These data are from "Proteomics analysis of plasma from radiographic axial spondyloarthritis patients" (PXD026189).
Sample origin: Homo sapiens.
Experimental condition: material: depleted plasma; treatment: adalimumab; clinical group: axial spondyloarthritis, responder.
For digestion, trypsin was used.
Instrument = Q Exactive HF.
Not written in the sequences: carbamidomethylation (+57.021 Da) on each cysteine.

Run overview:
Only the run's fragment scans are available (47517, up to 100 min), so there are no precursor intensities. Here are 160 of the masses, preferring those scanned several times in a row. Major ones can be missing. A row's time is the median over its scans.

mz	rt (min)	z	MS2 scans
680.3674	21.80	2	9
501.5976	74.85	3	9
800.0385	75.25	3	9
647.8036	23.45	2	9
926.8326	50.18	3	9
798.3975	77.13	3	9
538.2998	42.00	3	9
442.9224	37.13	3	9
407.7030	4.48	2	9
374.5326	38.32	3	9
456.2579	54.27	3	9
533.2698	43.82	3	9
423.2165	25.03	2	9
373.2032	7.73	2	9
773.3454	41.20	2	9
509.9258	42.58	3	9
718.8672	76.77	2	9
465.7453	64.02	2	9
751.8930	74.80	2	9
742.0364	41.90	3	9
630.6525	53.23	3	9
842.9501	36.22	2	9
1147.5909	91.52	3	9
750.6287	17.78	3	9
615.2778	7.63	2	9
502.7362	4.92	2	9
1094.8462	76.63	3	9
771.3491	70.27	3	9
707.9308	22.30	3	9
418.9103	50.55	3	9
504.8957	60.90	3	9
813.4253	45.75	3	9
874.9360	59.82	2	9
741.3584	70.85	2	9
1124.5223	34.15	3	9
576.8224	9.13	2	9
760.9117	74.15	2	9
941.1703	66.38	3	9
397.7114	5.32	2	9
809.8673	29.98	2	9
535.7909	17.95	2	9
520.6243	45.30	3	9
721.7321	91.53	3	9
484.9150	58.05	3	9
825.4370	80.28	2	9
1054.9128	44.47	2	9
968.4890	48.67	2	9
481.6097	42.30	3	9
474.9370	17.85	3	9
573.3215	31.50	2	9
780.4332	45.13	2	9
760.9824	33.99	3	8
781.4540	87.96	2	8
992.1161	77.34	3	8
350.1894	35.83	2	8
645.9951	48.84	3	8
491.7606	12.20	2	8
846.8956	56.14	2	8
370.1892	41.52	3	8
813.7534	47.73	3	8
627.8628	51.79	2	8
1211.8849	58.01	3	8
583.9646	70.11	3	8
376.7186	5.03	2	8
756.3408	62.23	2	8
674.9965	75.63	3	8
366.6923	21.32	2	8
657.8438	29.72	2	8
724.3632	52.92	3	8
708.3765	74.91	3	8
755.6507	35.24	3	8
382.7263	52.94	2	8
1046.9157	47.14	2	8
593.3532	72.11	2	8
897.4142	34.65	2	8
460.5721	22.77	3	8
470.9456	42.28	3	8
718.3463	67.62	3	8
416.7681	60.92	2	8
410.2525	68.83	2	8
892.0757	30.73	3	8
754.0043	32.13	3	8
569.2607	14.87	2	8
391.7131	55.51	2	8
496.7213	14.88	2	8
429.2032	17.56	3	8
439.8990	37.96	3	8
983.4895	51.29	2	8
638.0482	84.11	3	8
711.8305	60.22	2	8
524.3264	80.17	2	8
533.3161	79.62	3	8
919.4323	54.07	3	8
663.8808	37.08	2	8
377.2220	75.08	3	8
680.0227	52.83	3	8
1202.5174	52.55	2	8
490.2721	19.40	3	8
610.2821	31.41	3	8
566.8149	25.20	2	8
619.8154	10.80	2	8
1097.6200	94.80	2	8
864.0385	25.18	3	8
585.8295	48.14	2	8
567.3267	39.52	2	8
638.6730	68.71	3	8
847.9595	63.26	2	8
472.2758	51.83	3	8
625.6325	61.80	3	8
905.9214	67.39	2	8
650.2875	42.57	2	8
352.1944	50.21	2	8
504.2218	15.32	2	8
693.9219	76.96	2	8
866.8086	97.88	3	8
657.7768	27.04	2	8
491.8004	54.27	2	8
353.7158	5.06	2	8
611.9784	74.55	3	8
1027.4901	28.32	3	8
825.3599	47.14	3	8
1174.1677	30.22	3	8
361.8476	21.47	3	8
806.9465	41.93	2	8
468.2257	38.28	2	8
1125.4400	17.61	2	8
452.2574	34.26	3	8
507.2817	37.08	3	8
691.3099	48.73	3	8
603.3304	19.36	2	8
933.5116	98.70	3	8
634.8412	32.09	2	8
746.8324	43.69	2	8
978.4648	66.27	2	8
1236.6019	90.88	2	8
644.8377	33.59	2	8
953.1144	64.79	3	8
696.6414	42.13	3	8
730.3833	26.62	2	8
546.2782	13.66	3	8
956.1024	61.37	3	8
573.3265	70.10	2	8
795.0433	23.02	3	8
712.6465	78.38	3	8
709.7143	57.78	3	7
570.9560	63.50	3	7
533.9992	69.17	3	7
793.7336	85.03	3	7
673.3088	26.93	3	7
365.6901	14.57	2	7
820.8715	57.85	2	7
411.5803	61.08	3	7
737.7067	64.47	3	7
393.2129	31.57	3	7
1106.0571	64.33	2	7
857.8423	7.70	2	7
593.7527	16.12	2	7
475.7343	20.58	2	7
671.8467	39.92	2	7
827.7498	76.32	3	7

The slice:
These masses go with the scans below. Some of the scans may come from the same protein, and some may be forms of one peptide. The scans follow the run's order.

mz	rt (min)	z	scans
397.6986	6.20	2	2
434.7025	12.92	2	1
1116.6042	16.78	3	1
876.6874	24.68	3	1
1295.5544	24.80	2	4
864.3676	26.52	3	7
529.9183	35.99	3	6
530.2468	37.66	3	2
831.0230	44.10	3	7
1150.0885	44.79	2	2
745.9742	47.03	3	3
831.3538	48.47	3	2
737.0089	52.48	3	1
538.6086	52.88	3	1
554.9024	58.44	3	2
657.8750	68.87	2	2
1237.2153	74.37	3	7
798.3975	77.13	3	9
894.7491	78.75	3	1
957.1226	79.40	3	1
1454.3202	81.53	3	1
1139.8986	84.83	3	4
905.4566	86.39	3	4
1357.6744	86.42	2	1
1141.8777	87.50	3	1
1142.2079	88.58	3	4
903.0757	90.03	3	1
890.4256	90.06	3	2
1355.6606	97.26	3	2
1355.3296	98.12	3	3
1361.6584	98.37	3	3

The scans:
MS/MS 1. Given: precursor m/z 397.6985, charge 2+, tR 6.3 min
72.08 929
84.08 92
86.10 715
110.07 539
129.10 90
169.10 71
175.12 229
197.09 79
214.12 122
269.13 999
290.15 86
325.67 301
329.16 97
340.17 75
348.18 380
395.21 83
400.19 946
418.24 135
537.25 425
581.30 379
Identified fragments:
  175.12 y_1
  329.16 y_3
  400.19 y_4
  537.25 y_5
  269.13 y_5²⁺
  325.67 y_6²⁺
  395.21 b_4
  86.10 L/I immonium
  110.07 H immonium
Best candidate: GSLHAN[Ammonia-loss]GR
Chance of being right: 75%
Runners-up: none close
Protein: Ceruloplasmin (CP, P00450), if the peptide is right

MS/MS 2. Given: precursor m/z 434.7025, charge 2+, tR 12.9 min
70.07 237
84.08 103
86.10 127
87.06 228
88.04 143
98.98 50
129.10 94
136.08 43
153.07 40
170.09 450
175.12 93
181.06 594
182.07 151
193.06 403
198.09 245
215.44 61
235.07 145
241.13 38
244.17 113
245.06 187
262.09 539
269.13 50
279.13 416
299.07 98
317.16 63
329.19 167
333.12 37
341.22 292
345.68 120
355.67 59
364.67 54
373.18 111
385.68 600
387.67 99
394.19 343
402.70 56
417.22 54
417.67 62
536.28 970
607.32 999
Identified fragments:
  279.13 y_2
  536.28 y_4
  607.32 y_5
  262.09 b_2
  333.12 b_3
  417.22 y_3-H2O
  198.09 b_2-CH4SO
  245.06 b_2-NH3
  269.13 b_3-CH4SO
  87.06 a_1
  402.70 p-CH4SO²⁺
  329.19 int(ATR)
  70.07 P immonium
  136.08 Y immonium
Best candidate: NM[Oxidation]ATRPY
Chance of being right: 85%
Runners-up: none close
Protein: Ceruloplasmin (CP, P00450)

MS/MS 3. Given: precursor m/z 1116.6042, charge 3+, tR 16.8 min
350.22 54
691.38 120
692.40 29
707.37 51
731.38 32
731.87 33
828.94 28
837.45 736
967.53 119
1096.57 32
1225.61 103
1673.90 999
Identified fragments: none
Best candidate: PRPAGATQQPAVPAPPAGELIQPSVSELSRAVR
Chance of being right: 35%
Runners-up: none close

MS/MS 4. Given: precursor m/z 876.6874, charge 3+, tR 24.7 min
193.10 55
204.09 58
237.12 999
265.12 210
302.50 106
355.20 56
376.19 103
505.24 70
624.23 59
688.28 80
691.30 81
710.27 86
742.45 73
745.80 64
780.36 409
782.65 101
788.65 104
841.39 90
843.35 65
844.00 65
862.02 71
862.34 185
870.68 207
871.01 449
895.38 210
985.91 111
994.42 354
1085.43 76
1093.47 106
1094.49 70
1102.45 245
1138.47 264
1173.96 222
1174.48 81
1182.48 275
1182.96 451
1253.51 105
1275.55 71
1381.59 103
Identified fragments:
  376.19 y_3
  505.24 y_4
  780.36 y_6
  895.38 y_7
  1138.47 y_9
  1253.51 y_10
  1381.59 y_11
  691.30 y_11²⁺
  994.42 y_16²⁺
  1102.45 y_18²⁺
  1182.48 y_19²⁺
  788.65 y_19³⁺
  265.12 b_2
  1094.49 b_9
  624.23 b_10²⁺
  688.28 b_11²⁺
  745.80 b_12²⁺
  985.91 y_16-NH3²⁺
  1173.96 y_19-NH3²⁺
  237.12 a_2
  870.68 p-H2O³⁺
  871.01 p-NH3³⁺
  355.20 int(PEK)
Best candidate: TYCSEPEKVDKDNEDFQESNR + a calcium ion in place of two protons (+37.947 Da) (site open)
Chance of being right: 90%
Runners-up: none close
Protein: Ceruloplasmin (CP, P00450)

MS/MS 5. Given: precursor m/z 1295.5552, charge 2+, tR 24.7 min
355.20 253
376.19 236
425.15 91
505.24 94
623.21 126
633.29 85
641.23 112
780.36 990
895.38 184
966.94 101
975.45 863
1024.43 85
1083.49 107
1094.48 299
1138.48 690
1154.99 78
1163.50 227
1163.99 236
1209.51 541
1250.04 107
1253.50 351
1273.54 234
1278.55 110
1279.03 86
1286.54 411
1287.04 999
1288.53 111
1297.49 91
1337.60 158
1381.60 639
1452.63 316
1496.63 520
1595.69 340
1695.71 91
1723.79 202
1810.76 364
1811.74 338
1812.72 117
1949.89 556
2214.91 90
Relative to scan 4, this peptide measures about 37.94 Da lighter. Shared peaks include scan 4's b_9, y_3, y_4, y_6, y_7, y_9, y_10 and y_11. Moved by the same mass, divided by the ion's charge: that scan's y_16²⁺ to 975.45, y_18²⁺ to 1083.49, y_19²⁺ to 1163.50.
Identified fragments:
  376.19 y_3
  505.24 y_4
  633.29 y_5
  780.36 y_6
  895.38 y_7
  1024.43 y_8
  1138.48 y_9
  1253.50 y_10
  1381.60 y_11
  1496.63 y_12
  1595.69 y_13
  1723.79 y_14
  1949.89 y_16
  975.45 y_16²⁺
  1083.49 y_18²⁺
  1163.50 y_19²⁺
  425.15 b_3
  641.23 b_5
  1094.48 b_9
  1209.51 b_10
  1337.60 b_11
  1452.63 b_12
  1695.71 b_14
  1810.76 b_15
  2214.91 b_18
  966.94 y_16-NH3²⁺
  1154.99 y_19-NH3²⁺
  623.21 b_5-H2O
  1286.54 p-H2O²⁺
  1287.04 p-NH3²⁺
  355.20 int(PEK)
Best candidate: TYCSEPEKVDKDNEDFQESNR
Chance of being right: 99%
Runners-up: none close
Protein: Ceruloplasmin (CP, P00450)

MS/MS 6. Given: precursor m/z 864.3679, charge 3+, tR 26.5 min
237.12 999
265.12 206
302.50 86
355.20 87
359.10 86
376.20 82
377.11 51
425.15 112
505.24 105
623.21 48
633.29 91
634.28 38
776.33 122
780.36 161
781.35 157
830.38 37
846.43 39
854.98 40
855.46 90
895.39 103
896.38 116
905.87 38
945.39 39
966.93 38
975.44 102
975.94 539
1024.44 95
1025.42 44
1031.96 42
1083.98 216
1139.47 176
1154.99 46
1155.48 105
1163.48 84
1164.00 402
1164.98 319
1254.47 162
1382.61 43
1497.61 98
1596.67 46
Against scan 5, the neutral mass is about 0.99 Da heavier. The peaks in common include scan 5's b_3, y_3 and y_4. Moved by the same mass: that scan's y_5 to 634.28, y_6 to 781.35, y_7 to 896.38, y_8 to 1025.42, y_9 to 1139.47.
Identified fragments:
  376.20 y_3
  505.24 y_4
  634.28 y_5
  781.35 y_6
  896.38 y_7
  1025.42 y_8
  1139.47 y_9
  1254.47 y_10
  1382.61 y_11
  1497.61 y_12
  1596.67 y_13
  975.94 y_16²⁺
  1083.98 y_18²⁺
  1164.00 y_19²⁺
  776.33 y_19³⁺
  265.12 b_2
  425.15 b_3
  905.87 b_15²⁺
  966.93 y_16-H2O²⁺
  1031.96 y_17-NH3²⁺
  1154.99 y_19-H2O²⁺
  1155.48 y_19-NH3²⁺
  623.21 b_5-H2O
  237.12 a_2
  355.20 int(PEK)
  359.10 int(CSE-H2O)
  377.11 int(CSE)
Best candidate: TYCSEPEKVDKDNEDFQ[Deamidated]ESNR
Chance of being right: 95%
Runners-up: none close
Protein: Ceruloplasmin (CP, P00450)

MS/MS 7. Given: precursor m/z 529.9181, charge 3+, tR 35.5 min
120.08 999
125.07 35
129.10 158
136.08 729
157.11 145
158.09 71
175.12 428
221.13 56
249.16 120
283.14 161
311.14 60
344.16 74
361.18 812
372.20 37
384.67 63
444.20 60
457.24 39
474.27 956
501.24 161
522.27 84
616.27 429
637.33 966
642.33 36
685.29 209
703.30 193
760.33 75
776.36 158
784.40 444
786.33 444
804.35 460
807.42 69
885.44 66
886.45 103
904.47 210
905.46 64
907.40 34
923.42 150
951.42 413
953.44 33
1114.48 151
Identified fragments:
  175.12 y_1
  361.18 y_3
  474.27 y_4
  637.33 y_5
  784.40 y_6
  885.44 y_7
  372.20 b_3
  501.24 b_4
  616.27 b_5
  703.30 b_6
  804.35 b_7
  951.42 b_8
  1114.48 b_9
  157.11 y_1-H2O
  158.09 y_1-NH3
  344.16 y_3-NH3
  457.24 y_4-NH3
  685.29 b_6-H2O
  786.33 b_7-H2O
  776.36 a_7
  923.42 a_8
  283.14 int(FY-CO)
  311.14 int(FY)
  120.08 F immonium
  136.08 Y immonium
Best candidate: RQSEDSTFYLGER
Chance of being right: 99%
Runners-up: none close
Protein: Ceruloplasmin (CP, P00450)

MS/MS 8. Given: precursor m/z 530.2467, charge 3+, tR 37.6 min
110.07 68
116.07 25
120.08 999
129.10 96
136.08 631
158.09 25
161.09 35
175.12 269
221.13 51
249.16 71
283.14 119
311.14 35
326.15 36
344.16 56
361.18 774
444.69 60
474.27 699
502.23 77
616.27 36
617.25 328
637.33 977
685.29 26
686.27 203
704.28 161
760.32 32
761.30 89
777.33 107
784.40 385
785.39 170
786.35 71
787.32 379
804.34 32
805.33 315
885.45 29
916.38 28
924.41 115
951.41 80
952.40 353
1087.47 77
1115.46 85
Compared with scan 7, this peptide measures about 0.99 Da heavier. Shared peaks include that scan's y_1, y_3, y_4, y_5, y_6 and y_7. Moved by the same mass: that scan's b_4 to 502.23, b_5 to 617.25, b_6 to 704.28, b_7 to 805.33, b_8 to 952.40.
Identified fragments:
  175.12 y_1
  361.18 y_3
  474.27 y_4
  637.33 y_5
  784.40 y_6
  885.45 y_7
  502.23 b_4
  617.25 b_5
  704.28 b_6
  805.33 b_7
  952.40 b_8
  1115.46 b_9
  158.09 y_1-NH3
  344.16 y_3-NH3
  686.27 b_6-H2O
  787.32 b_7-H2O
  777.33 a_7
  924.41 a_8
  1087.47 a_9
  283.14 int(FY-CO)
  311.14 int(FY)
  120.08 F immonium
  136.08 Y immonium
Best candidate: RQ[Deamidated]SEDSTFYLGER
Chance of being right: 90%
Runners-up: none close
Protein: Ceruloplasmin (CP, P00450)

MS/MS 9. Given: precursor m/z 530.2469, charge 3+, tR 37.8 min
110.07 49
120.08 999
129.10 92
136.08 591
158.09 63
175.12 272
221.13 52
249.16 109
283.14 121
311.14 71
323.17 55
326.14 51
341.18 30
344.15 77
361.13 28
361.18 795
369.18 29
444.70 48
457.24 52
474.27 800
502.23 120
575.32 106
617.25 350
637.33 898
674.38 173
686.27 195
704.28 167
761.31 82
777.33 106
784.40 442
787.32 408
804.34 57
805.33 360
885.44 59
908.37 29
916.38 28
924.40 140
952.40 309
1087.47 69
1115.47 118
The same precursor as scan 8 and at about the same time. Recurring here: scan 8's b_8, b_9, y_1, y_3, y_4, y_5, y_6 and y_7.
Identified fragments:
  175.12 y_1
  361.18 y_3
  474.27 y_4
  637.33 y_5
  784.40 y_6
  885.44 y_7
  502.23 b_4
  617.25 b_5
  704.28 b_6
  805.33 b_7
  952.40 b_8
  1115.47 b_9
  158.09 y_1-NH3
  344.15 y_3-NH3
  457.24 y_4-NH3
  686.27 b_6-H2O
  787.32 b_7-H2O
  777.33 a_7
  924.40 a_8
  1087.47 a_9
  283.14 int(FY-CO)
  311.14 int(FY)
  120.08 F immonium
  136.08 Y immonium
Best candidate: RQ[Deamidated]SEDSTFYLGER
Chance of being right: 90%
Runners-up: none close
Protein: Ceruloplasmin (CP, P00450)

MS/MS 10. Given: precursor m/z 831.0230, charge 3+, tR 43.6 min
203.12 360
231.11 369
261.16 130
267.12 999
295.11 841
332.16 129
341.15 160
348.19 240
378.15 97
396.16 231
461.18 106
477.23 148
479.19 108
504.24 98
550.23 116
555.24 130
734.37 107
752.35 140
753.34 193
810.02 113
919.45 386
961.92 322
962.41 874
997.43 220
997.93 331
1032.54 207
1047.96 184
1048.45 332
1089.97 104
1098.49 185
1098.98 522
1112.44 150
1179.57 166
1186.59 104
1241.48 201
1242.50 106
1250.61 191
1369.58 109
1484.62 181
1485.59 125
Identified fragments:
  261.16 y_2
  348.19 y_3
  477.23 y_4
  753.34 y_6
  1112.44 y_9
  1241.48 y_10
  1369.58 y_11
  1484.62 y_12
  962.41 y_16²⁺
  997.93 y_17²⁺
  1048.45 y_18²⁺
  1098.98 y_19²⁺
  295.11 b_2
  396.16 b_3
  1089.97 y_19-H2O²⁺
  231.11 b_2-CH4SO
  332.16 b_3-CH4SO
  378.15 b_3-H2O
  479.19 b_4-H2O
  550.23 b_5-H2O
  267.12 a_2
  341.15 int(PDQ)
  555.24 int(PDQVD)
Best candidate: M[Oxidation]FTTAPDQVDKEDEDFQ[Deamidated]ESNK
Chance of being right: 95%
Runners-up: none close
Protein: Ceruloplasmin (CP, P00450)

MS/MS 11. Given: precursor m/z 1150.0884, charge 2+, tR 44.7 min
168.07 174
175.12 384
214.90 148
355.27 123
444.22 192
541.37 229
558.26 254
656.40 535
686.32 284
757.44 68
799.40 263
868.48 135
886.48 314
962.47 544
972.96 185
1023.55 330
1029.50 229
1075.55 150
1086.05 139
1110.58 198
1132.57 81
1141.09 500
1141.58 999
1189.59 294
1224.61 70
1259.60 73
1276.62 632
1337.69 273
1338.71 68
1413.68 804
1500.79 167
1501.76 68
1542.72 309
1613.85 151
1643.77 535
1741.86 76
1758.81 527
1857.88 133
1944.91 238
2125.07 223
Identified fragments:
  175.12 y_1
  444.22 y_4
  558.26 y_5
  686.32 y_6
  799.40 y_7
  962.47 y_8
  1075.55 y_9
  1189.59 y_10
  1276.62 y_11
  1413.68 y_12
  1542.72 y_13
  1643.77 y_14
  1758.81 y_15
  1857.88 y_16
  1944.91 y_17
  972.96 y_17²⁺
  1029.50 y_18²⁺
  1086.05 y_19²⁺
  355.27 b_3
  541.37 b_5
  656.40 b_6
  757.44 b_7
  886.48 b_8
  1023.55 b_9
  1110.58 b_10
  1224.61 b_11
  1337.69 b_12
  1500.79 b_13
  1613.85 b_14
  2125.07 b_19
  1259.60 y_11-NH3
  868.48 b_8-H2O
  1141.09 p-H2O²⁺
  1141.58 p-NH3²⁺
Best candidate: KLISVDTEHSNIYLQNGPDR
Chance of being right: 99%
Runners-up: none close
Protein: Ceruloplasmin (CP, P00450)

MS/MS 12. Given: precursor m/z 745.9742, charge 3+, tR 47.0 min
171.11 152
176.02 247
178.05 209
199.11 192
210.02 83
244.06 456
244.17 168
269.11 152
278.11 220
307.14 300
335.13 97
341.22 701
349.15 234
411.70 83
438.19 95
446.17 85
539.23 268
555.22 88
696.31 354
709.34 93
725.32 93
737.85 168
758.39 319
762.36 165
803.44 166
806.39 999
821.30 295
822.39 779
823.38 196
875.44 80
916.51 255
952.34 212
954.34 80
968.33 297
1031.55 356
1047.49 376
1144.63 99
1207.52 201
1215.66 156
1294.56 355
Identified fragments:
  307.14 y_2
  438.19 y_3
  539.23 y_4
  709.34 y_6
  806.39 y_7
  269.11 b_2
  821.30 b_7
  335.13 int(YGN)
Best candidate: MHSM[Oxidation]NGFM[Oxidation]YGNQPGLTMCK
Chance of being right: 80%
Runners-up: none close
Protein: Ceruloplasmin (CP, P00450), if the peptide is right
Likely co-fragmented peptide: TPSCGDICNFPPK (2+), giving b_2 199.11, y_2 244.17, y_3 341.22, y_6 762.36, y_7 875.44, y_9 1047.49, y_10 1207.52, y_11 1294.56

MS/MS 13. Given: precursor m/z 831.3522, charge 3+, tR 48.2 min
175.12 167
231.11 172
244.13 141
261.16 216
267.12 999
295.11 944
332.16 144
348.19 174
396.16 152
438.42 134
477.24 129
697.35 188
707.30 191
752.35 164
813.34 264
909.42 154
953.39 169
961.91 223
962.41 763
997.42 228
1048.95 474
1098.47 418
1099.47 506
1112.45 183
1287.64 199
Identified fragments:
  261.16 y_2
  348.19 y_3
  962.41 y_16²⁺
  295.11 b_2
  396.16 b_3
  244.13 y_2-NH3
  231.11 b_2-CH4SO
  332.16 b_3-CH4SO
  267.12 a_2
Best candidate: M[Oxidation]FTTAPDQVDKEDEDFQ[Deamidated]ESNK via the M+1 peak
Chance of being right: 35%
Runners-up: M[Oxidation]FTTAPDQ[Deamidated]VDKEDEDFQ[Deamidated]ESNK - 15%; M[Oxidation]FTTAPDQ[Deamidated]VDKEDEDFQESNK via the M+1 peak - 15%
Protein: Ceruloplasmin (CP, P00450), if the peptide is right

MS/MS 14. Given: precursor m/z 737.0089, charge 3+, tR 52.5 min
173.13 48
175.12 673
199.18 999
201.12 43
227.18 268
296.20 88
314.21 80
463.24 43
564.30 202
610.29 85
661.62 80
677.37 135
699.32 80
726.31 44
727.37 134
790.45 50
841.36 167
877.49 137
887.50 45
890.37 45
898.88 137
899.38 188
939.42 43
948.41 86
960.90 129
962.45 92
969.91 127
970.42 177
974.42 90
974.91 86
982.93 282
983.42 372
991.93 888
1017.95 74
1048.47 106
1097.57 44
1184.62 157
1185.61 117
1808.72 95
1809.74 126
Identified fragments:
  175.12 y_1
  726.31 y_12²⁺
  841.36 y_14²⁺
  898.88 y_15²⁺
  948.41 y_16²⁺
  991.93 y_17²⁺
  661.62 y_17³⁺
  1048.47 y_18²⁺
  227.18 b_2
  314.21 b_3
  1017.95 b_18²⁺
  890.37 y_15-NH3²⁺
  982.93 y_17-H2O²⁺
  983.42 y_17-NH3²⁺
  296.20 b_3-H2O
  199.18 a_2
  173.13 int(IS-CO)
  201.12 int(IS)
  899.38 y_15²⁺ M+1
Best candidate: LISVDTEHSNIYLQNGPDR with a calcium ion in place of two protons (+37.947 Da); the site is not settled
Chance of being right: 40%
Runners-up: none close
Protein: Ceruloplasmin (CP, P00450), if the peptide is right

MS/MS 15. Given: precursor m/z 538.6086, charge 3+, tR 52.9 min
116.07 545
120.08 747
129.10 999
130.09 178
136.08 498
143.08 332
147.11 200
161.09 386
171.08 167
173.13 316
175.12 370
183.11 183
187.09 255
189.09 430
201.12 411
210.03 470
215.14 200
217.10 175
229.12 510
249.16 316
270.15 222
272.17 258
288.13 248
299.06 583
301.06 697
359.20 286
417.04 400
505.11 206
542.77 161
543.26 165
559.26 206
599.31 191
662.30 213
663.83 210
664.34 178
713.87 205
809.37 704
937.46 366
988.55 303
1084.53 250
Identified fragments:
  147.11 y_1
  662.30 y_5
  809.37 y_6
  937.46 y_7
  1084.53 y_8
  542.77 y_8²⁺
  599.31 y_9²⁺
  663.83 y_10²⁺
  189.09 b_2
  129.10 y_1-H2O
  130.09 y_1-NH3
  171.08 b_2-H2O
  270.15 b_3-H2O
  161.09 a_2
  120.08 F immonium
Best candidate: STVELFKFQEEEK
Chance of being right: 99%
Runners-up: none close
Protein: Serum paraoxonase/arylesterase 1 (PON1, P27169)

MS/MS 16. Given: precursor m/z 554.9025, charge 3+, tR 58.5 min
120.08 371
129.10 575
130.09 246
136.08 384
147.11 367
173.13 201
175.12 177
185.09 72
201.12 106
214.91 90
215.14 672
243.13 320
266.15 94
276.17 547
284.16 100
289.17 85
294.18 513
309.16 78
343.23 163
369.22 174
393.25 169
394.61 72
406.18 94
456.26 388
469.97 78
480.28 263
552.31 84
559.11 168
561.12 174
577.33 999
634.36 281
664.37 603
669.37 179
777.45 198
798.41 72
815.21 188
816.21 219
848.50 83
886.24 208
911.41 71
Identified fragments:
  147.11 y_1
  294.18 y_2
  393.25 y_3
  480.28 y_4
  577.33 y_5
  289.17 y_5²⁺
  664.37 y_6
  777.45 y_7
  848.50 y_8
  243.13 b_2
  815.21 b_6
  886.24 b_7
  129.10 y_1-H2O
  130.09 y_1-NH3
  215.14 a_2
  173.13 int(LS-CO)
  185.09 int(SP)
  201.12 int(LS)
  266.15 int(PSV-H2O)
  284.16 int(PSV)
  120.08 F immonium
Best candidate: LEDM[Oxidation]EQALSPSVFK + an iron(III) ion in place of three protons (+52.911 Da) (site open)
Chance of being right: 90%
Runners-up: none close
Protein: Plasma protease C1 inhibitor (SERPING1, P05155)

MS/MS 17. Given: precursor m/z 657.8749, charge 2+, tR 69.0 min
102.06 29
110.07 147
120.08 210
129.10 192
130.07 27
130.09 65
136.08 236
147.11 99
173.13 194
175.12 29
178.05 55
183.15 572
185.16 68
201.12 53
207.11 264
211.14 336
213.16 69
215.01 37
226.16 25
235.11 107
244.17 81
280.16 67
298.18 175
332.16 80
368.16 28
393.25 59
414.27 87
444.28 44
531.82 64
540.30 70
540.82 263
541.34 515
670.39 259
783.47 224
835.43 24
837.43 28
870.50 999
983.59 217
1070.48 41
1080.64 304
Identified fragments:
  175.12 y_1
  541.34 y_5
  670.39 y_6
  783.47 y_7
  870.50 y_8
  983.59 y_9
  1080.64 y_10
  540.82 y_10²⁺
  235.11 b_2
  332.16 b_3
  531.82 y_10-H2O²⁺
  207.11 a_2
  173.13 int(LS-CO)
  183.15 int(PL-CO)
  201.12 int(LS)
  211.14 int(PL)
  280.16 int(PLS-H2O)
  298.18 int(PLS)
  540.30 int(PLSIE)
  102.06 E immonium
  136.08 Y immonium
Best candidate: AYPLSIEPIGVR
Chance of being right: 99%
Runners-up: none close
Protein: Ceruloplasmin (CP, P00450)

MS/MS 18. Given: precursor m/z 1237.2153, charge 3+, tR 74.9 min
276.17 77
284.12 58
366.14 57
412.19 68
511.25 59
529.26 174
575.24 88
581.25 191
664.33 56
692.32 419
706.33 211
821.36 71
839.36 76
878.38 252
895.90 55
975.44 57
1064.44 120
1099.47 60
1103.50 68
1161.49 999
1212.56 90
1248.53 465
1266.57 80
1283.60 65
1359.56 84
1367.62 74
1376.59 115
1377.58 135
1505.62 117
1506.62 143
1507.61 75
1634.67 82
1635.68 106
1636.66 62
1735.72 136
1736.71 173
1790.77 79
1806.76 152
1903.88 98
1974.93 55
Identified fragments:
  276.17 y_2
  706.33 y_6
  821.36 y_7
  878.38 y_8
  1064.44 y_10
  1161.49 y_11
  581.25 y_11²⁺
  1248.53 y_12
  1376.59 y_13
  1505.62 y_14
  1634.67 y_15
  1735.72 y_16
  1806.76 y_17
  529.26 b_5
  692.32 b_6
  975.44 b_9
  1103.50 b_10
  1266.57 b_11
  1367.62 b_12
  839.36 b_14²⁺
  895.90 b_15²⁺
  1903.88 b_16
  1974.93 b_17
  1359.56 y_13-NH3
  412.19 b_4-H2O
  511.25 b_5-H2O
  664.33 a_6
  284.12 int(PGE)
  1506.62 y_14 M+1
  1635.68 y_15 M+1
Best candidate: ADDKVYPGEQYTYM[Oxidation]LLATEEQSPGEGDGNCVTR
Chance of being right: 99%
Runners-up: none close
Protein: Ceruloplasmin (CP, P00450)

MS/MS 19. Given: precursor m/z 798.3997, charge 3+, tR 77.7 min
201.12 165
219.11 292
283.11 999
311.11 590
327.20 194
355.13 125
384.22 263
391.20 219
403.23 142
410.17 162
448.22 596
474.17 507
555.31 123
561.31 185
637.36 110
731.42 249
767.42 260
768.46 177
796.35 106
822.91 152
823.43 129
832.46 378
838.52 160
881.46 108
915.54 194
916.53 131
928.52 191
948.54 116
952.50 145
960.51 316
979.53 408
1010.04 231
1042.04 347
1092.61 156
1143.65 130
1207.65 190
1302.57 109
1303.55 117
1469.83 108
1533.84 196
Identified fragments:
  391.20 y_3
  448.22 y_4
  561.31 y_5
  731.42 y_7
  832.46 y_8
  979.53 y_9
  1092.61 y_10
  1207.65 y_11
  1533.84 y_14
  767.42 y_14²⁺
  960.51 y_18²⁺
  1042.04 y_19²⁺
  311.11 b_2
  474.17 b_3
  327.20 y_3-CH4SO
  384.22 y_4-CH4SO
  768.46 y_8-CH4SO
  1469.83 y_14-CH4SO
  823.43 y_15-NH3²⁺
  928.52 y_18-CH4SO²⁺
  1010.04 y_19-CH4SO²⁺
  410.17 b_3-CH4SO
  796.35 b_7-CH4SO
  283.11 a_2
  555.31 int(PTKDI)
Best candidate: M[Oxidation]YYSAVEPTKDIFTGLIGPM[Oxidation]K
Chance of being right: 99%
Runners-up: none close
Protein: Ceruloplasmin (CP, P00450)

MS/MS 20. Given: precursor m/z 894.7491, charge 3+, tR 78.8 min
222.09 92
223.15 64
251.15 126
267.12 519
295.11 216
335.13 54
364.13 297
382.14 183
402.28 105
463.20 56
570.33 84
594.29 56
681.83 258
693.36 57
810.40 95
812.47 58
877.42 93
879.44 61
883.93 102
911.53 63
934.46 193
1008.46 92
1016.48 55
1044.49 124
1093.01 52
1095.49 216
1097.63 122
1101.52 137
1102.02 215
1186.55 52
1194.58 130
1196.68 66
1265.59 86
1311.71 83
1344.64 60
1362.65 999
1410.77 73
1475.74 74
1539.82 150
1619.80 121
Identified fragments:
  402.28 y_3
  877.42 y_7
  1008.46 y_8
  1095.49 y_9
  1265.59 y_11
  1362.65 y_12
  681.83 y_12²⁺
  1475.74 y_13
  1619.80 y_15
  810.40 y_15²⁺
  883.93 y_16²⁺
  934.46 y_17²⁺
  1044.49 y_19²⁺
  1101.52 y_20²⁺
  1194.58 y_22²⁺
  295.11 b_2
  382.14 b_3
  1344.64 y_12-H2O
  1093.01 y_20-NH3²⁺
  364.13 b_3-H2O
  463.20 b_4-H2O
  267.12 a_2
  335.13 int(NGY)
  1102.02 y_20²⁺ M+1
Best candidate: MYSVNGYTFGSLPGLSMCAEDRVK
Chance of being right: 99%
Runners-up: none close
Protein: Ceruloplasmin (CP, P00450)

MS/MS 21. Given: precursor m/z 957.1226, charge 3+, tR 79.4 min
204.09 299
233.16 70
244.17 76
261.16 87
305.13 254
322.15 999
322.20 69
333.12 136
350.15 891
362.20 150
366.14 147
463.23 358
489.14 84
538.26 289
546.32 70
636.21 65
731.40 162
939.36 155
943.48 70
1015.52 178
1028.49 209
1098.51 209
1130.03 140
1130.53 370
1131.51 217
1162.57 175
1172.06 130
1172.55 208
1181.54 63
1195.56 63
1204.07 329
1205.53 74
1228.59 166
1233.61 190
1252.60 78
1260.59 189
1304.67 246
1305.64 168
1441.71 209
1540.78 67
Identified fragments:
  261.16 y_2
  362.20 y_3
  546.32 y_5
  731.40 y_7
  1015.52 y_9
  1233.61 y_11
  1304.67 y_12
  1441.71 y_13
  1540.78 y_14
  1028.49 y_19²⁺
  1130.53 y_21²⁺
  1204.07 y_22²⁺
  1260.59 y_23²⁺
  350.15 b_2
  463.23 b_3
  1172.06 y_22-CH4SO²⁺
  1195.56 y_22-NH3²⁺
  1228.59 y_23-CH4SO²⁺
  322.15 a_2
  1172.55 y_22-CH4SO²⁺ M+1
Best candidate: WYLFGM[Oxidation]GN[Deamidated]EVDVHAAFFHGQALTNK
Chance of being right: 85%
Runners-up: none close
Protein: Ceruloplasmin (CP, P00450)

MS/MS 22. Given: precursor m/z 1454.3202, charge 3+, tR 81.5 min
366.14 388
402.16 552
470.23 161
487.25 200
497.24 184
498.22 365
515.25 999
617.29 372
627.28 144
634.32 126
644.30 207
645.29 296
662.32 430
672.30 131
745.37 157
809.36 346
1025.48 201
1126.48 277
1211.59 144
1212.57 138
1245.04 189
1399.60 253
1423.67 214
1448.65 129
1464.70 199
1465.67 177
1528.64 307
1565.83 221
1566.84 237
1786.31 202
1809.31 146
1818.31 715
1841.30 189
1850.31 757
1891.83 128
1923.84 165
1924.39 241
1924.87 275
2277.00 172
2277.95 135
Identified fragments:
  672.30 y_6
  809.36 y_7
  1126.48 y_10
  1399.60 y_12
  1528.64 y_13
  2277.00 y_20
  1245.04 y_22²⁺
  1850.31 y_32²⁺
  402.16 b_4
  515.25 b_5
  662.32 b_6
  745.37 y_7-CH4SO
  1841.30 y_32-H2O²⁺
  497.24 b_5-H2O
  498.22 b_5-NH3
  644.30 b_6-H2O
  645.29 b_6-NH3
  487.25 a_5
  634.32 a_6
  1448.65 p-NH3³⁺
Best candidate: DTANLFPQTSLTLHM[Oxidation]WPDTEGTFNVECLTTDHYTGGM[Oxidation]K
Chance of being right: 90%
Runners-up: none close
Protein: Ceruloplasmin (CP, P00450)

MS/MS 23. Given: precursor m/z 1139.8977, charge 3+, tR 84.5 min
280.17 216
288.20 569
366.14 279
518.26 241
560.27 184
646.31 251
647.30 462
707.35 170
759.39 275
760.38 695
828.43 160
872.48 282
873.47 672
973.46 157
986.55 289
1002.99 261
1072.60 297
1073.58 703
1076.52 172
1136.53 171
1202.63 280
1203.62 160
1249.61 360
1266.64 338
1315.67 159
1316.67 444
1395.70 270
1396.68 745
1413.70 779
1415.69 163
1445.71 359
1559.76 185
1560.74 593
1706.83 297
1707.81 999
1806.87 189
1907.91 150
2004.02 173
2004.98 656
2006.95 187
Identified fragments:
  288.20 y_2
  518.26 y_4
  647.30 y_5
  760.38 y_6
  873.47 y_7
  986.55 y_8
  1073.58 y_9
  1202.63 y_10
  1316.67 y_11
  1445.71 y_12
  1560.74 y_13
  1707.81 y_14
  1806.87 y_15
  1907.91 y_16
  2004.98 y_17
  1002.99 y_17²⁺
  1076.52 y_18²⁺
  1266.64 b_10
  1413.70 b_11
  707.35 b_11²⁺
  973.46 b_8-NH3
  1136.53 b_9-NH3
  1249.61 b_10-NH3
  1395.70 b_11-H2O
  1396.68 b_11-NH3
  560.27 int(PTVFD)
Best candidate: QKDVDKEFYLFPTVFDENESLLLEDN[Deamidated]IR
Chance of being right: 99%
Runners-up: none close
Protein: Ceruloplasmin (CP, P00450)

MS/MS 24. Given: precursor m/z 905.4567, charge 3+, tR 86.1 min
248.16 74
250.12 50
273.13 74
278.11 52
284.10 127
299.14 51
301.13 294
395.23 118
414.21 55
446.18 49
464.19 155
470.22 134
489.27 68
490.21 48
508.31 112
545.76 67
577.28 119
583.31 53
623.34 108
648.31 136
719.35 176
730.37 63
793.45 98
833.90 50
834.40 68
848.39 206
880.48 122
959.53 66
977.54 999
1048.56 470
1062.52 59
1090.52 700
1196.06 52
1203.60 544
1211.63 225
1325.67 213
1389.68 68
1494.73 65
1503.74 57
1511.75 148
Identified fragments:
  248.16 y_2
  395.23 y_3
  508.31 y_4
  623.34 y_5
  793.45 y_7
  880.48 y_8
  489.27 y_9²⁺
  1048.56 y_10
  1211.63 y_11
  1325.67 y_12
  1511.75 y_13
  301.13 b_2
  464.19 b_3
  577.28 b_4
  648.31 b_5
  719.35 b_6
  848.39 b_7
  1090.52 b_9
  545.76 b_9²⁺
  1203.60 b_10
  1389.68 b_11
  1503.74 b_12
  833.90 b_13²⁺
  1494.73 y_13-NH3
  446.18 b_3-H2O
  273.13 a_2
  1062.52 a_9
  250.12 int(NY-CO)
  278.11 int(NY)
  414.21 int(IWN)
  470.22 int(PSGID)
  583.31 int(PSGIDI)
  834.40 b_13²⁺ M+1
Best candidate: HYYIAAEEIIWNYAPSGIDIFTK
Chance of being right: 99%
Runners-up: none close
Protein: Ceruloplasmin (CP, P00450)

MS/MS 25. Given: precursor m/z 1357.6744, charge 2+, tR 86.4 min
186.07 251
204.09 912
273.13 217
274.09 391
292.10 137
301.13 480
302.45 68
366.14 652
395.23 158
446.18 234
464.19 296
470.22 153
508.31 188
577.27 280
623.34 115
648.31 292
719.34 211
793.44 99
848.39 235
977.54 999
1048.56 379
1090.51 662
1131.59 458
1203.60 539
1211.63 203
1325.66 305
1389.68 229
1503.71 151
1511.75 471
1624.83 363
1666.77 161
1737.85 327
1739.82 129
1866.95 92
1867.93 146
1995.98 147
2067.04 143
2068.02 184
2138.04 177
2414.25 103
Same neutral mass as scan 24, at another charge and at about the same time. Shared peaks include that scan's y_3, y_4, y_5, y_7, y_10, y_11, y_12 and y_13.
Identified fragments:
  395.23 y_3
  508.31 y_4
  623.34 y_5
  793.44 y_7
  977.54 y_9
  1048.56 y_10
  1211.63 y_11
  1325.66 y_12
  1511.75 y_13
  1624.83 y_14
  1866.95 y_16
  1995.98 y_17
  2067.04 y_18
  2138.04 y_19
  2414.25 y_21
  301.13 b_2
  464.19 b_3
  577.27 b_4
  648.31 b_5
  719.34 b_6
  848.39 b_7
  1090.51 b_9
  1203.60 b_10
  1389.68 b_11
  1503.71 b_12
  1666.77 b_13
  1737.85 b_14
  446.18 b_3-H2O
  273.13 a_2
  470.22 int(PSGID)
Best candidate: HYYIAAEEIIWNYAPSGIDIFTK
Chance of being right: 99%
Runners-up: none close
Protein: Ceruloplasmin (CP, P00450)

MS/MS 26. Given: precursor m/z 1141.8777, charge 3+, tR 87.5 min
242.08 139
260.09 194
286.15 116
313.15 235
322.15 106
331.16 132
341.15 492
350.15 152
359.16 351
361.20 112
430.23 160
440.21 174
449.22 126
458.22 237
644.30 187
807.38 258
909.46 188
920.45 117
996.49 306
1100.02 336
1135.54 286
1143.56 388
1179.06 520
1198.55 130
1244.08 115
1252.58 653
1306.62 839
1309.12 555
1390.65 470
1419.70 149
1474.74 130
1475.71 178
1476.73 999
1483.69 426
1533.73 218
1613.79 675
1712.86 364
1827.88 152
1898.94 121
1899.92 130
Identified fragments:
  361.20 y_2
  909.46 y_7
  996.49 y_8
  1143.56 y_9
  1306.62 y_10
  1419.70 y_11
  1476.73 y_12
  1613.79 y_13
  1712.86 y_14
  1827.88 y_15
  1898.94 y_16
  1100.02 y_19²⁺
  1135.54 y_20²⁺
  1179.06 y_21²⁺
  1252.58 y_22²⁺
  1309.12 y_23²⁺
  1390.65 y_24²⁺
  1483.69 y_25²⁺
  260.09 b_3
  359.16 b_4
  458.22 b_5
  644.30 b_6
  920.45 b_8
  1244.08 y_22-NH3²⁺
  242.08 b_3-H2O
  341.15 b_4-H2O
  440.21 b_5-H2O
  331.16 a_4
  430.23 a_5
  322.15 int(WY-CO)
  350.15 int(WY)
  449.22 int(VWY)
Best candidate: GDSVVWYLFSAGNEADVHGIYFSGNTYLWR
Chance of being right: 99%
Runners-up: none close
Protein: Ceruloplasmin (CP, P00450)

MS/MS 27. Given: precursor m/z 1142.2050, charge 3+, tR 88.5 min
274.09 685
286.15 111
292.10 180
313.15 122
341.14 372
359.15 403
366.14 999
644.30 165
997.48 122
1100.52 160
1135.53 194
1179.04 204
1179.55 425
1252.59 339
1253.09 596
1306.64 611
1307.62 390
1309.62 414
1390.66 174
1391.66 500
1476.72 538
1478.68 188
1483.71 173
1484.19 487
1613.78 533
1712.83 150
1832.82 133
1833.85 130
Identified fragments:
  1306.64 y_10
  1476.72 y_12
  1613.78 y_13
  1712.83 y_14
  1100.52 y_19²⁺
  1179.55 y_21²⁺
  1253.09 y_22²⁺
  1309.62 y_23²⁺
  1484.19 y_25²⁺
  359.15 b_4
  644.30 b_6
  341.14 b_4-H2O
  286.15 int(VW)
Best candidate: GDSVVWYLFSAGN[Deamidated]EADVHGIYFSGNTYLWR
Chance of being right: 35%
Runners-up: GDSVVWYLFSAGNEADVHGIYFSGNTYLWR via the M+1 peak - 25%; GDSVVWYLFSAGNEADVHGIYFSGN[Deamidated]TYLWR - 20%
Protein: Ceruloplasmin (CP, P00450), if the peptide is right

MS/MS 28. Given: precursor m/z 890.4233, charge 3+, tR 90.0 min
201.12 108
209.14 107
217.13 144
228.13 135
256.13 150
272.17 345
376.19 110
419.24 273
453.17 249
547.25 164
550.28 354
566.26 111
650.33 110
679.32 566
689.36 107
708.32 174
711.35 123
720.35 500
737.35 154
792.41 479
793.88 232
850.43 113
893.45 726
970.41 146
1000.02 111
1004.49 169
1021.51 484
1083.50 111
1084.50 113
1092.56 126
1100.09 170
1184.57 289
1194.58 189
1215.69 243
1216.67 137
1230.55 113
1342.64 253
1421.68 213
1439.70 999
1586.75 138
Identified fragments:
  272.17 y_2
  419.24 y_3
  550.28 y_4
  679.32 y_5
  792.41 y_6
  893.45 y_7
  1021.51 y_8
  1184.57 y_9
  1342.64 y_11
  1439.70 y_12
  720.35 y_12²⁺
  1586.75 y_13
  793.88 y_13²⁺
  850.43 y_14²⁺
  708.32 b_7
  970.41 b_9
  1083.50 b_10
  1230.55 b_11
  1004.49 y_8-NH3
  1421.68 y_12-H2O
  711.35 y_12-H2O²⁺
  256.13 int(PGT)
  376.19 int(FDI)
  547.25 int(PGTYQ)
  1084.50 b_10 M+1
Best candidate: GVYSSDVFDIFPGTYQTLEMFPR
Chance of being right: 99%
Runners-up: none close
Protein: Ceruloplasmin (CP, P00450)

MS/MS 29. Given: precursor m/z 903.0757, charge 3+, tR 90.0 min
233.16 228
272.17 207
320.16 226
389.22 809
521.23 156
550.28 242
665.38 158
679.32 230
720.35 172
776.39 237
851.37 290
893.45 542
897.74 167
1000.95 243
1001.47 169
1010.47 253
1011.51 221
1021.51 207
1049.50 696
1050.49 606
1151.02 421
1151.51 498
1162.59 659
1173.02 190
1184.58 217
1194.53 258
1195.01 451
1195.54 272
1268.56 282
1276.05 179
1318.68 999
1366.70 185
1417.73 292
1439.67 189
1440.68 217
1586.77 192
Against scan 28, the neutral mass is about 37.96 Da heavier. Recurring here: scan 28's y_4, y_5, y_7, y_8, y_9, y_12, y_12²⁺ and y_13.
Identified fragments:
  272.17 y_2
  550.28 y_4
  679.32 y_5
  893.45 y_7
  1021.51 y_8
  1184.58 y_9
  1439.67 y_12
  720.35 y_12²⁺
  1586.77 y_13
  1151.02 y_19²⁺
  1194.53 y_20²⁺
  1276.05 y_21²⁺
  320.16 b_3
  1440.68 y_12 M+1
Best candidate: GVYSSDVFDIFPGTYQTLEMFPR + a potassium ion in place of a proton (+37.956 Da) (site open)
Chance of being right: 90%
Runners-up: none close
Protein: Ceruloplasmin (CP, P00450)

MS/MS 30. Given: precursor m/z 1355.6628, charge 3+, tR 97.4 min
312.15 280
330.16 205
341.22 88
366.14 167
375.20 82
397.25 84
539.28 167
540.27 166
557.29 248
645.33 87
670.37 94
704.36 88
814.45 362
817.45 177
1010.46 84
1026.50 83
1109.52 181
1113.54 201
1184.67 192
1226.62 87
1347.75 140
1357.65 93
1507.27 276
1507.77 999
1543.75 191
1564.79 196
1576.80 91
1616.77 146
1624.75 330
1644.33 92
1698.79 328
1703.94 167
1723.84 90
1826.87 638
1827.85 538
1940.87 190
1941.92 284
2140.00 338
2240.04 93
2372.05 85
Identified fragments:
  397.25 y_3
  1026.50 y_8
  1113.54 y_9
  1226.62 y_10
  1357.65 y_11
  1543.75 y_12
  1940.87 y_16
  2140.00 y_18
  1624.75 y_28²⁺
  330.16 b_3
  557.29 b_5
  670.37 b_6
  817.45 b_7
  1826.87 b_16
  312.15 b_3-H2O
  539.28 b_5-H2O
  540.27 b_5-NH3
Best candidate: IDTINLFPATLFDAYMVAQNPGEWMLSCQNLNHLK
Chance of being right: 90%
Runners-up: none close
Protein: Ceruloplasmin (CP, P00450)

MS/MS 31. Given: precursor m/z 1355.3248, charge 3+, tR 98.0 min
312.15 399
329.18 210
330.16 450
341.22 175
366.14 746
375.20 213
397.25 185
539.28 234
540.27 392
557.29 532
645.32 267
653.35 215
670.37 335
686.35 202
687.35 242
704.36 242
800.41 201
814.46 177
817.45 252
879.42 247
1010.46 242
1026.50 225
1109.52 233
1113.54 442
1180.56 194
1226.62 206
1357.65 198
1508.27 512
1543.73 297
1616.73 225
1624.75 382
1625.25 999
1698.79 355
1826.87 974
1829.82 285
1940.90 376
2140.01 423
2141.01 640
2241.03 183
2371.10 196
Identified fragments: none
Best candidate: no reliable match

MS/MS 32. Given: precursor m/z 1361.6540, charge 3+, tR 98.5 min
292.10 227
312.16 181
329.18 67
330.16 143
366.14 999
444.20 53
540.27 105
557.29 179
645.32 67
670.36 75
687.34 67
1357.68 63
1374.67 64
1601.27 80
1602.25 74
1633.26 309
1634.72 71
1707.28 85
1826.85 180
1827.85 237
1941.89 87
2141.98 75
Identified fragments:
  1357.68 y_11
  1826.85 y_15
  1941.89 y_16
  1633.26 y_28²⁺
  330.16 b_3
  557.29 b_5
  670.36 b_6
  1601.27 y_28-CH4SO²⁺
  312.16 b_3-H2O
  540.27 b_5-NH3
  329.18 int(TIN)
  645.32 int(PATLFD)
  1827.85 y_15 M+1
Best candidate: IDTINLFPATLFDAYM[Oxidation]VAQN[Deamidated]PGEWMLSCQNLNHLK via the M+1 peak
Chance of being right: 55%
Runners-up: none close
Protein: Ceruloplasmin (CP, P00450), if the peptide is right

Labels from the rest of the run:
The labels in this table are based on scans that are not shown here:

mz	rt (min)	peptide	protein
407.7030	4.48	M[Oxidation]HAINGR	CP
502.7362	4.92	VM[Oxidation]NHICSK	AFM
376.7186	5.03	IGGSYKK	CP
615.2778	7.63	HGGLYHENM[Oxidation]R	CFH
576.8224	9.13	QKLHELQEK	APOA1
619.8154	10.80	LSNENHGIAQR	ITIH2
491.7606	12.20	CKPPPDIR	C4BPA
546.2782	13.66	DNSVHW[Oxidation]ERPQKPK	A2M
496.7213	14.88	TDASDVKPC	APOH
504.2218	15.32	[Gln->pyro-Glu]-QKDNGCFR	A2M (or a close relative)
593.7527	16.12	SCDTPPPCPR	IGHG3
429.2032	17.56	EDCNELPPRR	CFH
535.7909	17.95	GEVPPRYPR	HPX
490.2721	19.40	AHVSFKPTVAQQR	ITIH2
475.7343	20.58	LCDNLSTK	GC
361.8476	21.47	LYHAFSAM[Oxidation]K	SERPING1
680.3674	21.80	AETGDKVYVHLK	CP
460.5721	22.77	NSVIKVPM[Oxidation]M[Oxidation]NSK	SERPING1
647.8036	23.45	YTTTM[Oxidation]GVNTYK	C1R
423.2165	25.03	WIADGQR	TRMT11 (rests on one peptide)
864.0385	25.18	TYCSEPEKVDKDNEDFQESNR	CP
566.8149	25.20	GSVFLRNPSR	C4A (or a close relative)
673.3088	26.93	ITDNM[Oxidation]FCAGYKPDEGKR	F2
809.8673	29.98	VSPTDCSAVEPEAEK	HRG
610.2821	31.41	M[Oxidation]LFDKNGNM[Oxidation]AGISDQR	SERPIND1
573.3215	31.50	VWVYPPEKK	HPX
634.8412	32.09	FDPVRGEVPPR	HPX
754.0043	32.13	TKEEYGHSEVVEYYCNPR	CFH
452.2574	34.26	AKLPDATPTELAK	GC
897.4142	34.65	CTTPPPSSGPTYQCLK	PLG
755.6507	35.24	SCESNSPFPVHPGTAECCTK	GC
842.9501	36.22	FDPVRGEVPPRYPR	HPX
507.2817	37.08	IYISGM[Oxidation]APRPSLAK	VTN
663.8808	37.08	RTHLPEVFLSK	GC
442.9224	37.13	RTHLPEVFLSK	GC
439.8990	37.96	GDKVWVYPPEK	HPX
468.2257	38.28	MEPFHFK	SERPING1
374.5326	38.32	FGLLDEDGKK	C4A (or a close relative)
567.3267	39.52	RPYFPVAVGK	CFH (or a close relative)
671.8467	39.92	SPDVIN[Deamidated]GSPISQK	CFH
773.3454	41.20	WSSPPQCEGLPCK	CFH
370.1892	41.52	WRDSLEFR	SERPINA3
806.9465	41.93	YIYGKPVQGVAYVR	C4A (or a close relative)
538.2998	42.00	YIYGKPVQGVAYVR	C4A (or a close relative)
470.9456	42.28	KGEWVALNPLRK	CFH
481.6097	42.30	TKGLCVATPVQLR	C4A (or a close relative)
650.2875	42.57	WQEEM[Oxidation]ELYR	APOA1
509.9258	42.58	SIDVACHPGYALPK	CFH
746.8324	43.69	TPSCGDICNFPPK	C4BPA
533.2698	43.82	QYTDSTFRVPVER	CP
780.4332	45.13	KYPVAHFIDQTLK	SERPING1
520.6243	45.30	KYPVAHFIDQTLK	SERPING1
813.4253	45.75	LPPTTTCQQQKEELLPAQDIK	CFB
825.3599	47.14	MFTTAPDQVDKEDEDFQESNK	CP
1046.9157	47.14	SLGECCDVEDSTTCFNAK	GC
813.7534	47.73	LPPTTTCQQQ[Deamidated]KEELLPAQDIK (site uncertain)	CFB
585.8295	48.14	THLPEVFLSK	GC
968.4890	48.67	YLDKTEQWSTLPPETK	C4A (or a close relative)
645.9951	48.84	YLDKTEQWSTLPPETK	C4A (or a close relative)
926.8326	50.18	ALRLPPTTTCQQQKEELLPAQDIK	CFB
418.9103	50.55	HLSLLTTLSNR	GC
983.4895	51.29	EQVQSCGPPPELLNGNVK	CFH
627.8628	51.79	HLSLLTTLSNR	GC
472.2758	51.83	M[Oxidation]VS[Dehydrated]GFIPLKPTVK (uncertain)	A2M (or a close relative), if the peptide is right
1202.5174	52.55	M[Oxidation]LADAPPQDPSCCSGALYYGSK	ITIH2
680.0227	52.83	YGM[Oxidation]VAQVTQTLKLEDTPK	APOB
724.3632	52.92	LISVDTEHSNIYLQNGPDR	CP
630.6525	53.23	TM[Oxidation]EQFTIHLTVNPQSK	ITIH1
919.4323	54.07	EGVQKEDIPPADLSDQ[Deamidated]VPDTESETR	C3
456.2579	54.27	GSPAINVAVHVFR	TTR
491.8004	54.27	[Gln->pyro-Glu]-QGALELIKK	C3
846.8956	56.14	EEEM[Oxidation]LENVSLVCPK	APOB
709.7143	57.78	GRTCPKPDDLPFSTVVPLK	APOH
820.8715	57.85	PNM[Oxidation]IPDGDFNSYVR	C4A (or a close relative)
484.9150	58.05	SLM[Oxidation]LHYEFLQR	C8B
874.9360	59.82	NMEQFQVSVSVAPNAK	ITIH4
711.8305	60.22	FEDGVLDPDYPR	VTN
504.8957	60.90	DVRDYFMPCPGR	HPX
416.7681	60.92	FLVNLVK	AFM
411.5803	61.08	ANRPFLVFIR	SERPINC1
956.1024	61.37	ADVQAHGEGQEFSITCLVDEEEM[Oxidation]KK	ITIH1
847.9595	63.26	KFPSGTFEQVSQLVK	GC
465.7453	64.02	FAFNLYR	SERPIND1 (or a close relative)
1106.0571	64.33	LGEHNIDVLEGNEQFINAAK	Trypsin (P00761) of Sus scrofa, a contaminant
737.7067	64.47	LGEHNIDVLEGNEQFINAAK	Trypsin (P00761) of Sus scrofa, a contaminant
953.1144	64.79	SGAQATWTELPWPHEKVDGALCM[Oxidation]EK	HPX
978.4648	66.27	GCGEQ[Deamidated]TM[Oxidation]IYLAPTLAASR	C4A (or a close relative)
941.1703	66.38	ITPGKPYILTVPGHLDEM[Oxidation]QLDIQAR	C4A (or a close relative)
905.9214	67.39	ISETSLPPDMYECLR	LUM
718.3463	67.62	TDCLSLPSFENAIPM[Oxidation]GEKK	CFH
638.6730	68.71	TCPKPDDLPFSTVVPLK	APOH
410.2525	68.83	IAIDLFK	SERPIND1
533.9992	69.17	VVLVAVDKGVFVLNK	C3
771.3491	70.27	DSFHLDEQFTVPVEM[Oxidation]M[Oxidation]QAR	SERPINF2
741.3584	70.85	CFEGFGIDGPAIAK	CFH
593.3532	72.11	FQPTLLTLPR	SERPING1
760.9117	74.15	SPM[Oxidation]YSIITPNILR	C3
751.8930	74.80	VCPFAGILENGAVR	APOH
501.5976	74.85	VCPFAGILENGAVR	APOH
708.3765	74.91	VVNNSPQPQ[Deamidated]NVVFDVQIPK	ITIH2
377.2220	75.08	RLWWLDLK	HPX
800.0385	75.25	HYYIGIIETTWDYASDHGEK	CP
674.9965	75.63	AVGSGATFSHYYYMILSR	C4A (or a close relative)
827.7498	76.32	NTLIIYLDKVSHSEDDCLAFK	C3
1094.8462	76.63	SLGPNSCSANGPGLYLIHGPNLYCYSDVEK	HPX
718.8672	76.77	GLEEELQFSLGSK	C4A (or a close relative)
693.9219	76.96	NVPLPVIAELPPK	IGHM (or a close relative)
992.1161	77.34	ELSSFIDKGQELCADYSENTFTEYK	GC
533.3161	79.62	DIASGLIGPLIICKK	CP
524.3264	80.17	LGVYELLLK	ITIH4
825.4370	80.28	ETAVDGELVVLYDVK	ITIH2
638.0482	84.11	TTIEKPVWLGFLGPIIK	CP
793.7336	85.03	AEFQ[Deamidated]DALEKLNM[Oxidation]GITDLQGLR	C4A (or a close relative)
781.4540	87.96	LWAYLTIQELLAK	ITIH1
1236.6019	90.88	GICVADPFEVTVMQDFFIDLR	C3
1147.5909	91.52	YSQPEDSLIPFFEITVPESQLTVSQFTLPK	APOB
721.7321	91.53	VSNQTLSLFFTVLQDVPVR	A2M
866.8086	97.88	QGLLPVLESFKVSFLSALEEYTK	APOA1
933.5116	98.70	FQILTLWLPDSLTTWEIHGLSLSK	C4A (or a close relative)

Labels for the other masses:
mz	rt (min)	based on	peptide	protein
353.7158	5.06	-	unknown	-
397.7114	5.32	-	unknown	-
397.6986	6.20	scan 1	GSLHAN[Ammonia-loss]GR (uncertain)	CP, if the peptide is right
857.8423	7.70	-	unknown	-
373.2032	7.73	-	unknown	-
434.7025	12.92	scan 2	NM[Oxidation]ATRPY	CP
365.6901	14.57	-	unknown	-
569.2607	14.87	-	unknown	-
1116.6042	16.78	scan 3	PRPAGATQQPAVPAPPAGELIQPSVSELSRAVR (only a guess)	-
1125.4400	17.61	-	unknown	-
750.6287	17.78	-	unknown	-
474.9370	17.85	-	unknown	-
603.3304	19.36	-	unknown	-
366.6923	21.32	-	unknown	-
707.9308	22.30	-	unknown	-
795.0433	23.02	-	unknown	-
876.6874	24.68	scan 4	TYCSEPEKVDKDNEDFQESNR plus a calcium ion in place of two protons (+37.947 Da), site not determined	CP
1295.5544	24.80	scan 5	TYCSEPEKVDKDNEDFQESNR	CP
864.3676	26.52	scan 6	TYCSEPEKVDKDNEDFQ[Deamidated]ESNR	CP
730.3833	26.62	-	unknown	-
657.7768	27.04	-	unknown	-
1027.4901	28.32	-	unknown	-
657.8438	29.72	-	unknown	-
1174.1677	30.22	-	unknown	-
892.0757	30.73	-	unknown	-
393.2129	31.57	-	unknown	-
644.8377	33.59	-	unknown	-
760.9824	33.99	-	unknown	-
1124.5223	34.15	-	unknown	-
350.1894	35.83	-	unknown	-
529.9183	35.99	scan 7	RQSEDSTFYLGER	CP
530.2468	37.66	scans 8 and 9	RQ[Deamidated]SEDSTFYLGER	CP
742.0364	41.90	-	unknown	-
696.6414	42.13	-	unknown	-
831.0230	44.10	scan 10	M[Oxidation]FTTAPDQVDKEDEDFQ[Deamidated]ESNK	CP
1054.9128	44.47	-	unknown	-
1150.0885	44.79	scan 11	KLISVDTEHSNIYLQNGPDR	CP
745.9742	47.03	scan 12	MHSM[Oxidation]NGFM[Oxidation]YGNQPGLTMCK (uncertain)	CP, if the peptide is right
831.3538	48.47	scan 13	M[Oxidation]FTTAPDQVDKEDEDFQ[Deamidated]ESNK via the M+1 peak (only a guess)	CP, if the peptide is right
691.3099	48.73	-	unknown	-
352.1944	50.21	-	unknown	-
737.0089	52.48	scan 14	LISVDTEHSNIYLQNGPDR with a calcium ion in place of two protons (+37.947 Da); the site is not settled (only a guess)	CP, if the peptide is right
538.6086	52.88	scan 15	STVELFKFQEEEK	PON1
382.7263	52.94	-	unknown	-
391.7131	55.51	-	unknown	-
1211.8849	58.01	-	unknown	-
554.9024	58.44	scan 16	LEDM[Oxidation]EQALSPSVFK with an iron(III) ion in place of three protons (+52.911 Da); the site is not settled	SERPING1
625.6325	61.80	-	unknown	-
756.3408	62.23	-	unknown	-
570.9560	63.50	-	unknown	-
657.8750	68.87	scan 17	AYPLSIEPIGVR	CP
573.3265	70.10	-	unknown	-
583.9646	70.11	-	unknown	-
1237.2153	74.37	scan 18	ADDKVYPGEQYTYM[Oxidation]LLATEEQSPGEGDGNCVTR	CP
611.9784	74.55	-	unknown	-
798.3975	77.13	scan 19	M[Oxidation]YYSAVEPTKDIFTGLIGPM[Oxidation]K	CP
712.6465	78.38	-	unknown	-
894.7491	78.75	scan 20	MYSVNGYTFGSLPGLSMCAEDRVK	CP
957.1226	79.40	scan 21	WYLFGM[Oxidation]GN[Deamidated]EVDVHAAFFHGQALTNK	CP
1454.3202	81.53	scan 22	DTANLFPQTSLTLHM[Oxidation]WPDTEGTFNVECLTTDHYTGGM[Oxidation]K	CP
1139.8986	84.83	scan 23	QKDVDKEFYLFPTVFDENESLLLEDN[Deamidated]IR	CP
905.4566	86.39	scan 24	HYYIAAEEIIWNYAPSGIDIFTK	CP
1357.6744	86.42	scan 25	HYYIAAEEIIWNYAPSGIDIFTK	CP
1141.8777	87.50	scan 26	GDSVVWYLFSAGNEADVHGIYFSGNTYLWR	CP
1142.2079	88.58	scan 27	GDSVVWYLFSAGN[Deamidated]EADVHGIYFSGNTYLWR (only a guess)	CP, if the peptide is right
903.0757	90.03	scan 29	GVYSSDVFDIFPGTYQTLEMFPR, carrying a potassium ion in place of a proton (+37.956 Da) at an undetermined site	CP
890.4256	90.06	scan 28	GVYSSDVFDIFPGTYQTLEMFPR	CP
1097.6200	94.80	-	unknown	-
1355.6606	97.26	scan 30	IDTINLFPATLFDAYMVAQNPGEWMLSCQNLNHLK	CP
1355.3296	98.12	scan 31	unknown	-
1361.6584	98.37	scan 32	IDTINLFPATLFDAYM[Oxidation]VAQN[Deamidated]PGEWMLSCQNLNHLK via the M+1 peak (uncertain)	CP, if the peptide is right

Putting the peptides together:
- Scans 2, 4, 5, 6, 7, 8, 9, 10, 11, 17, 18, 19, 20, 21, 22, 23, 24, 25, 26, 28, 29 and 30: 16 peptides of Ceruloplasmin (CP, P00450). These scans cover residues 43-62, 145-177, 238-307, 311-345, 373-395, 470-481, 538-558, 571-619, 639-668, 673-710, 720-732, 826-832 and 1009-1031 of its 1065 residues. Scans 1, 12, 13, 14, 27 and 32 may belong here too.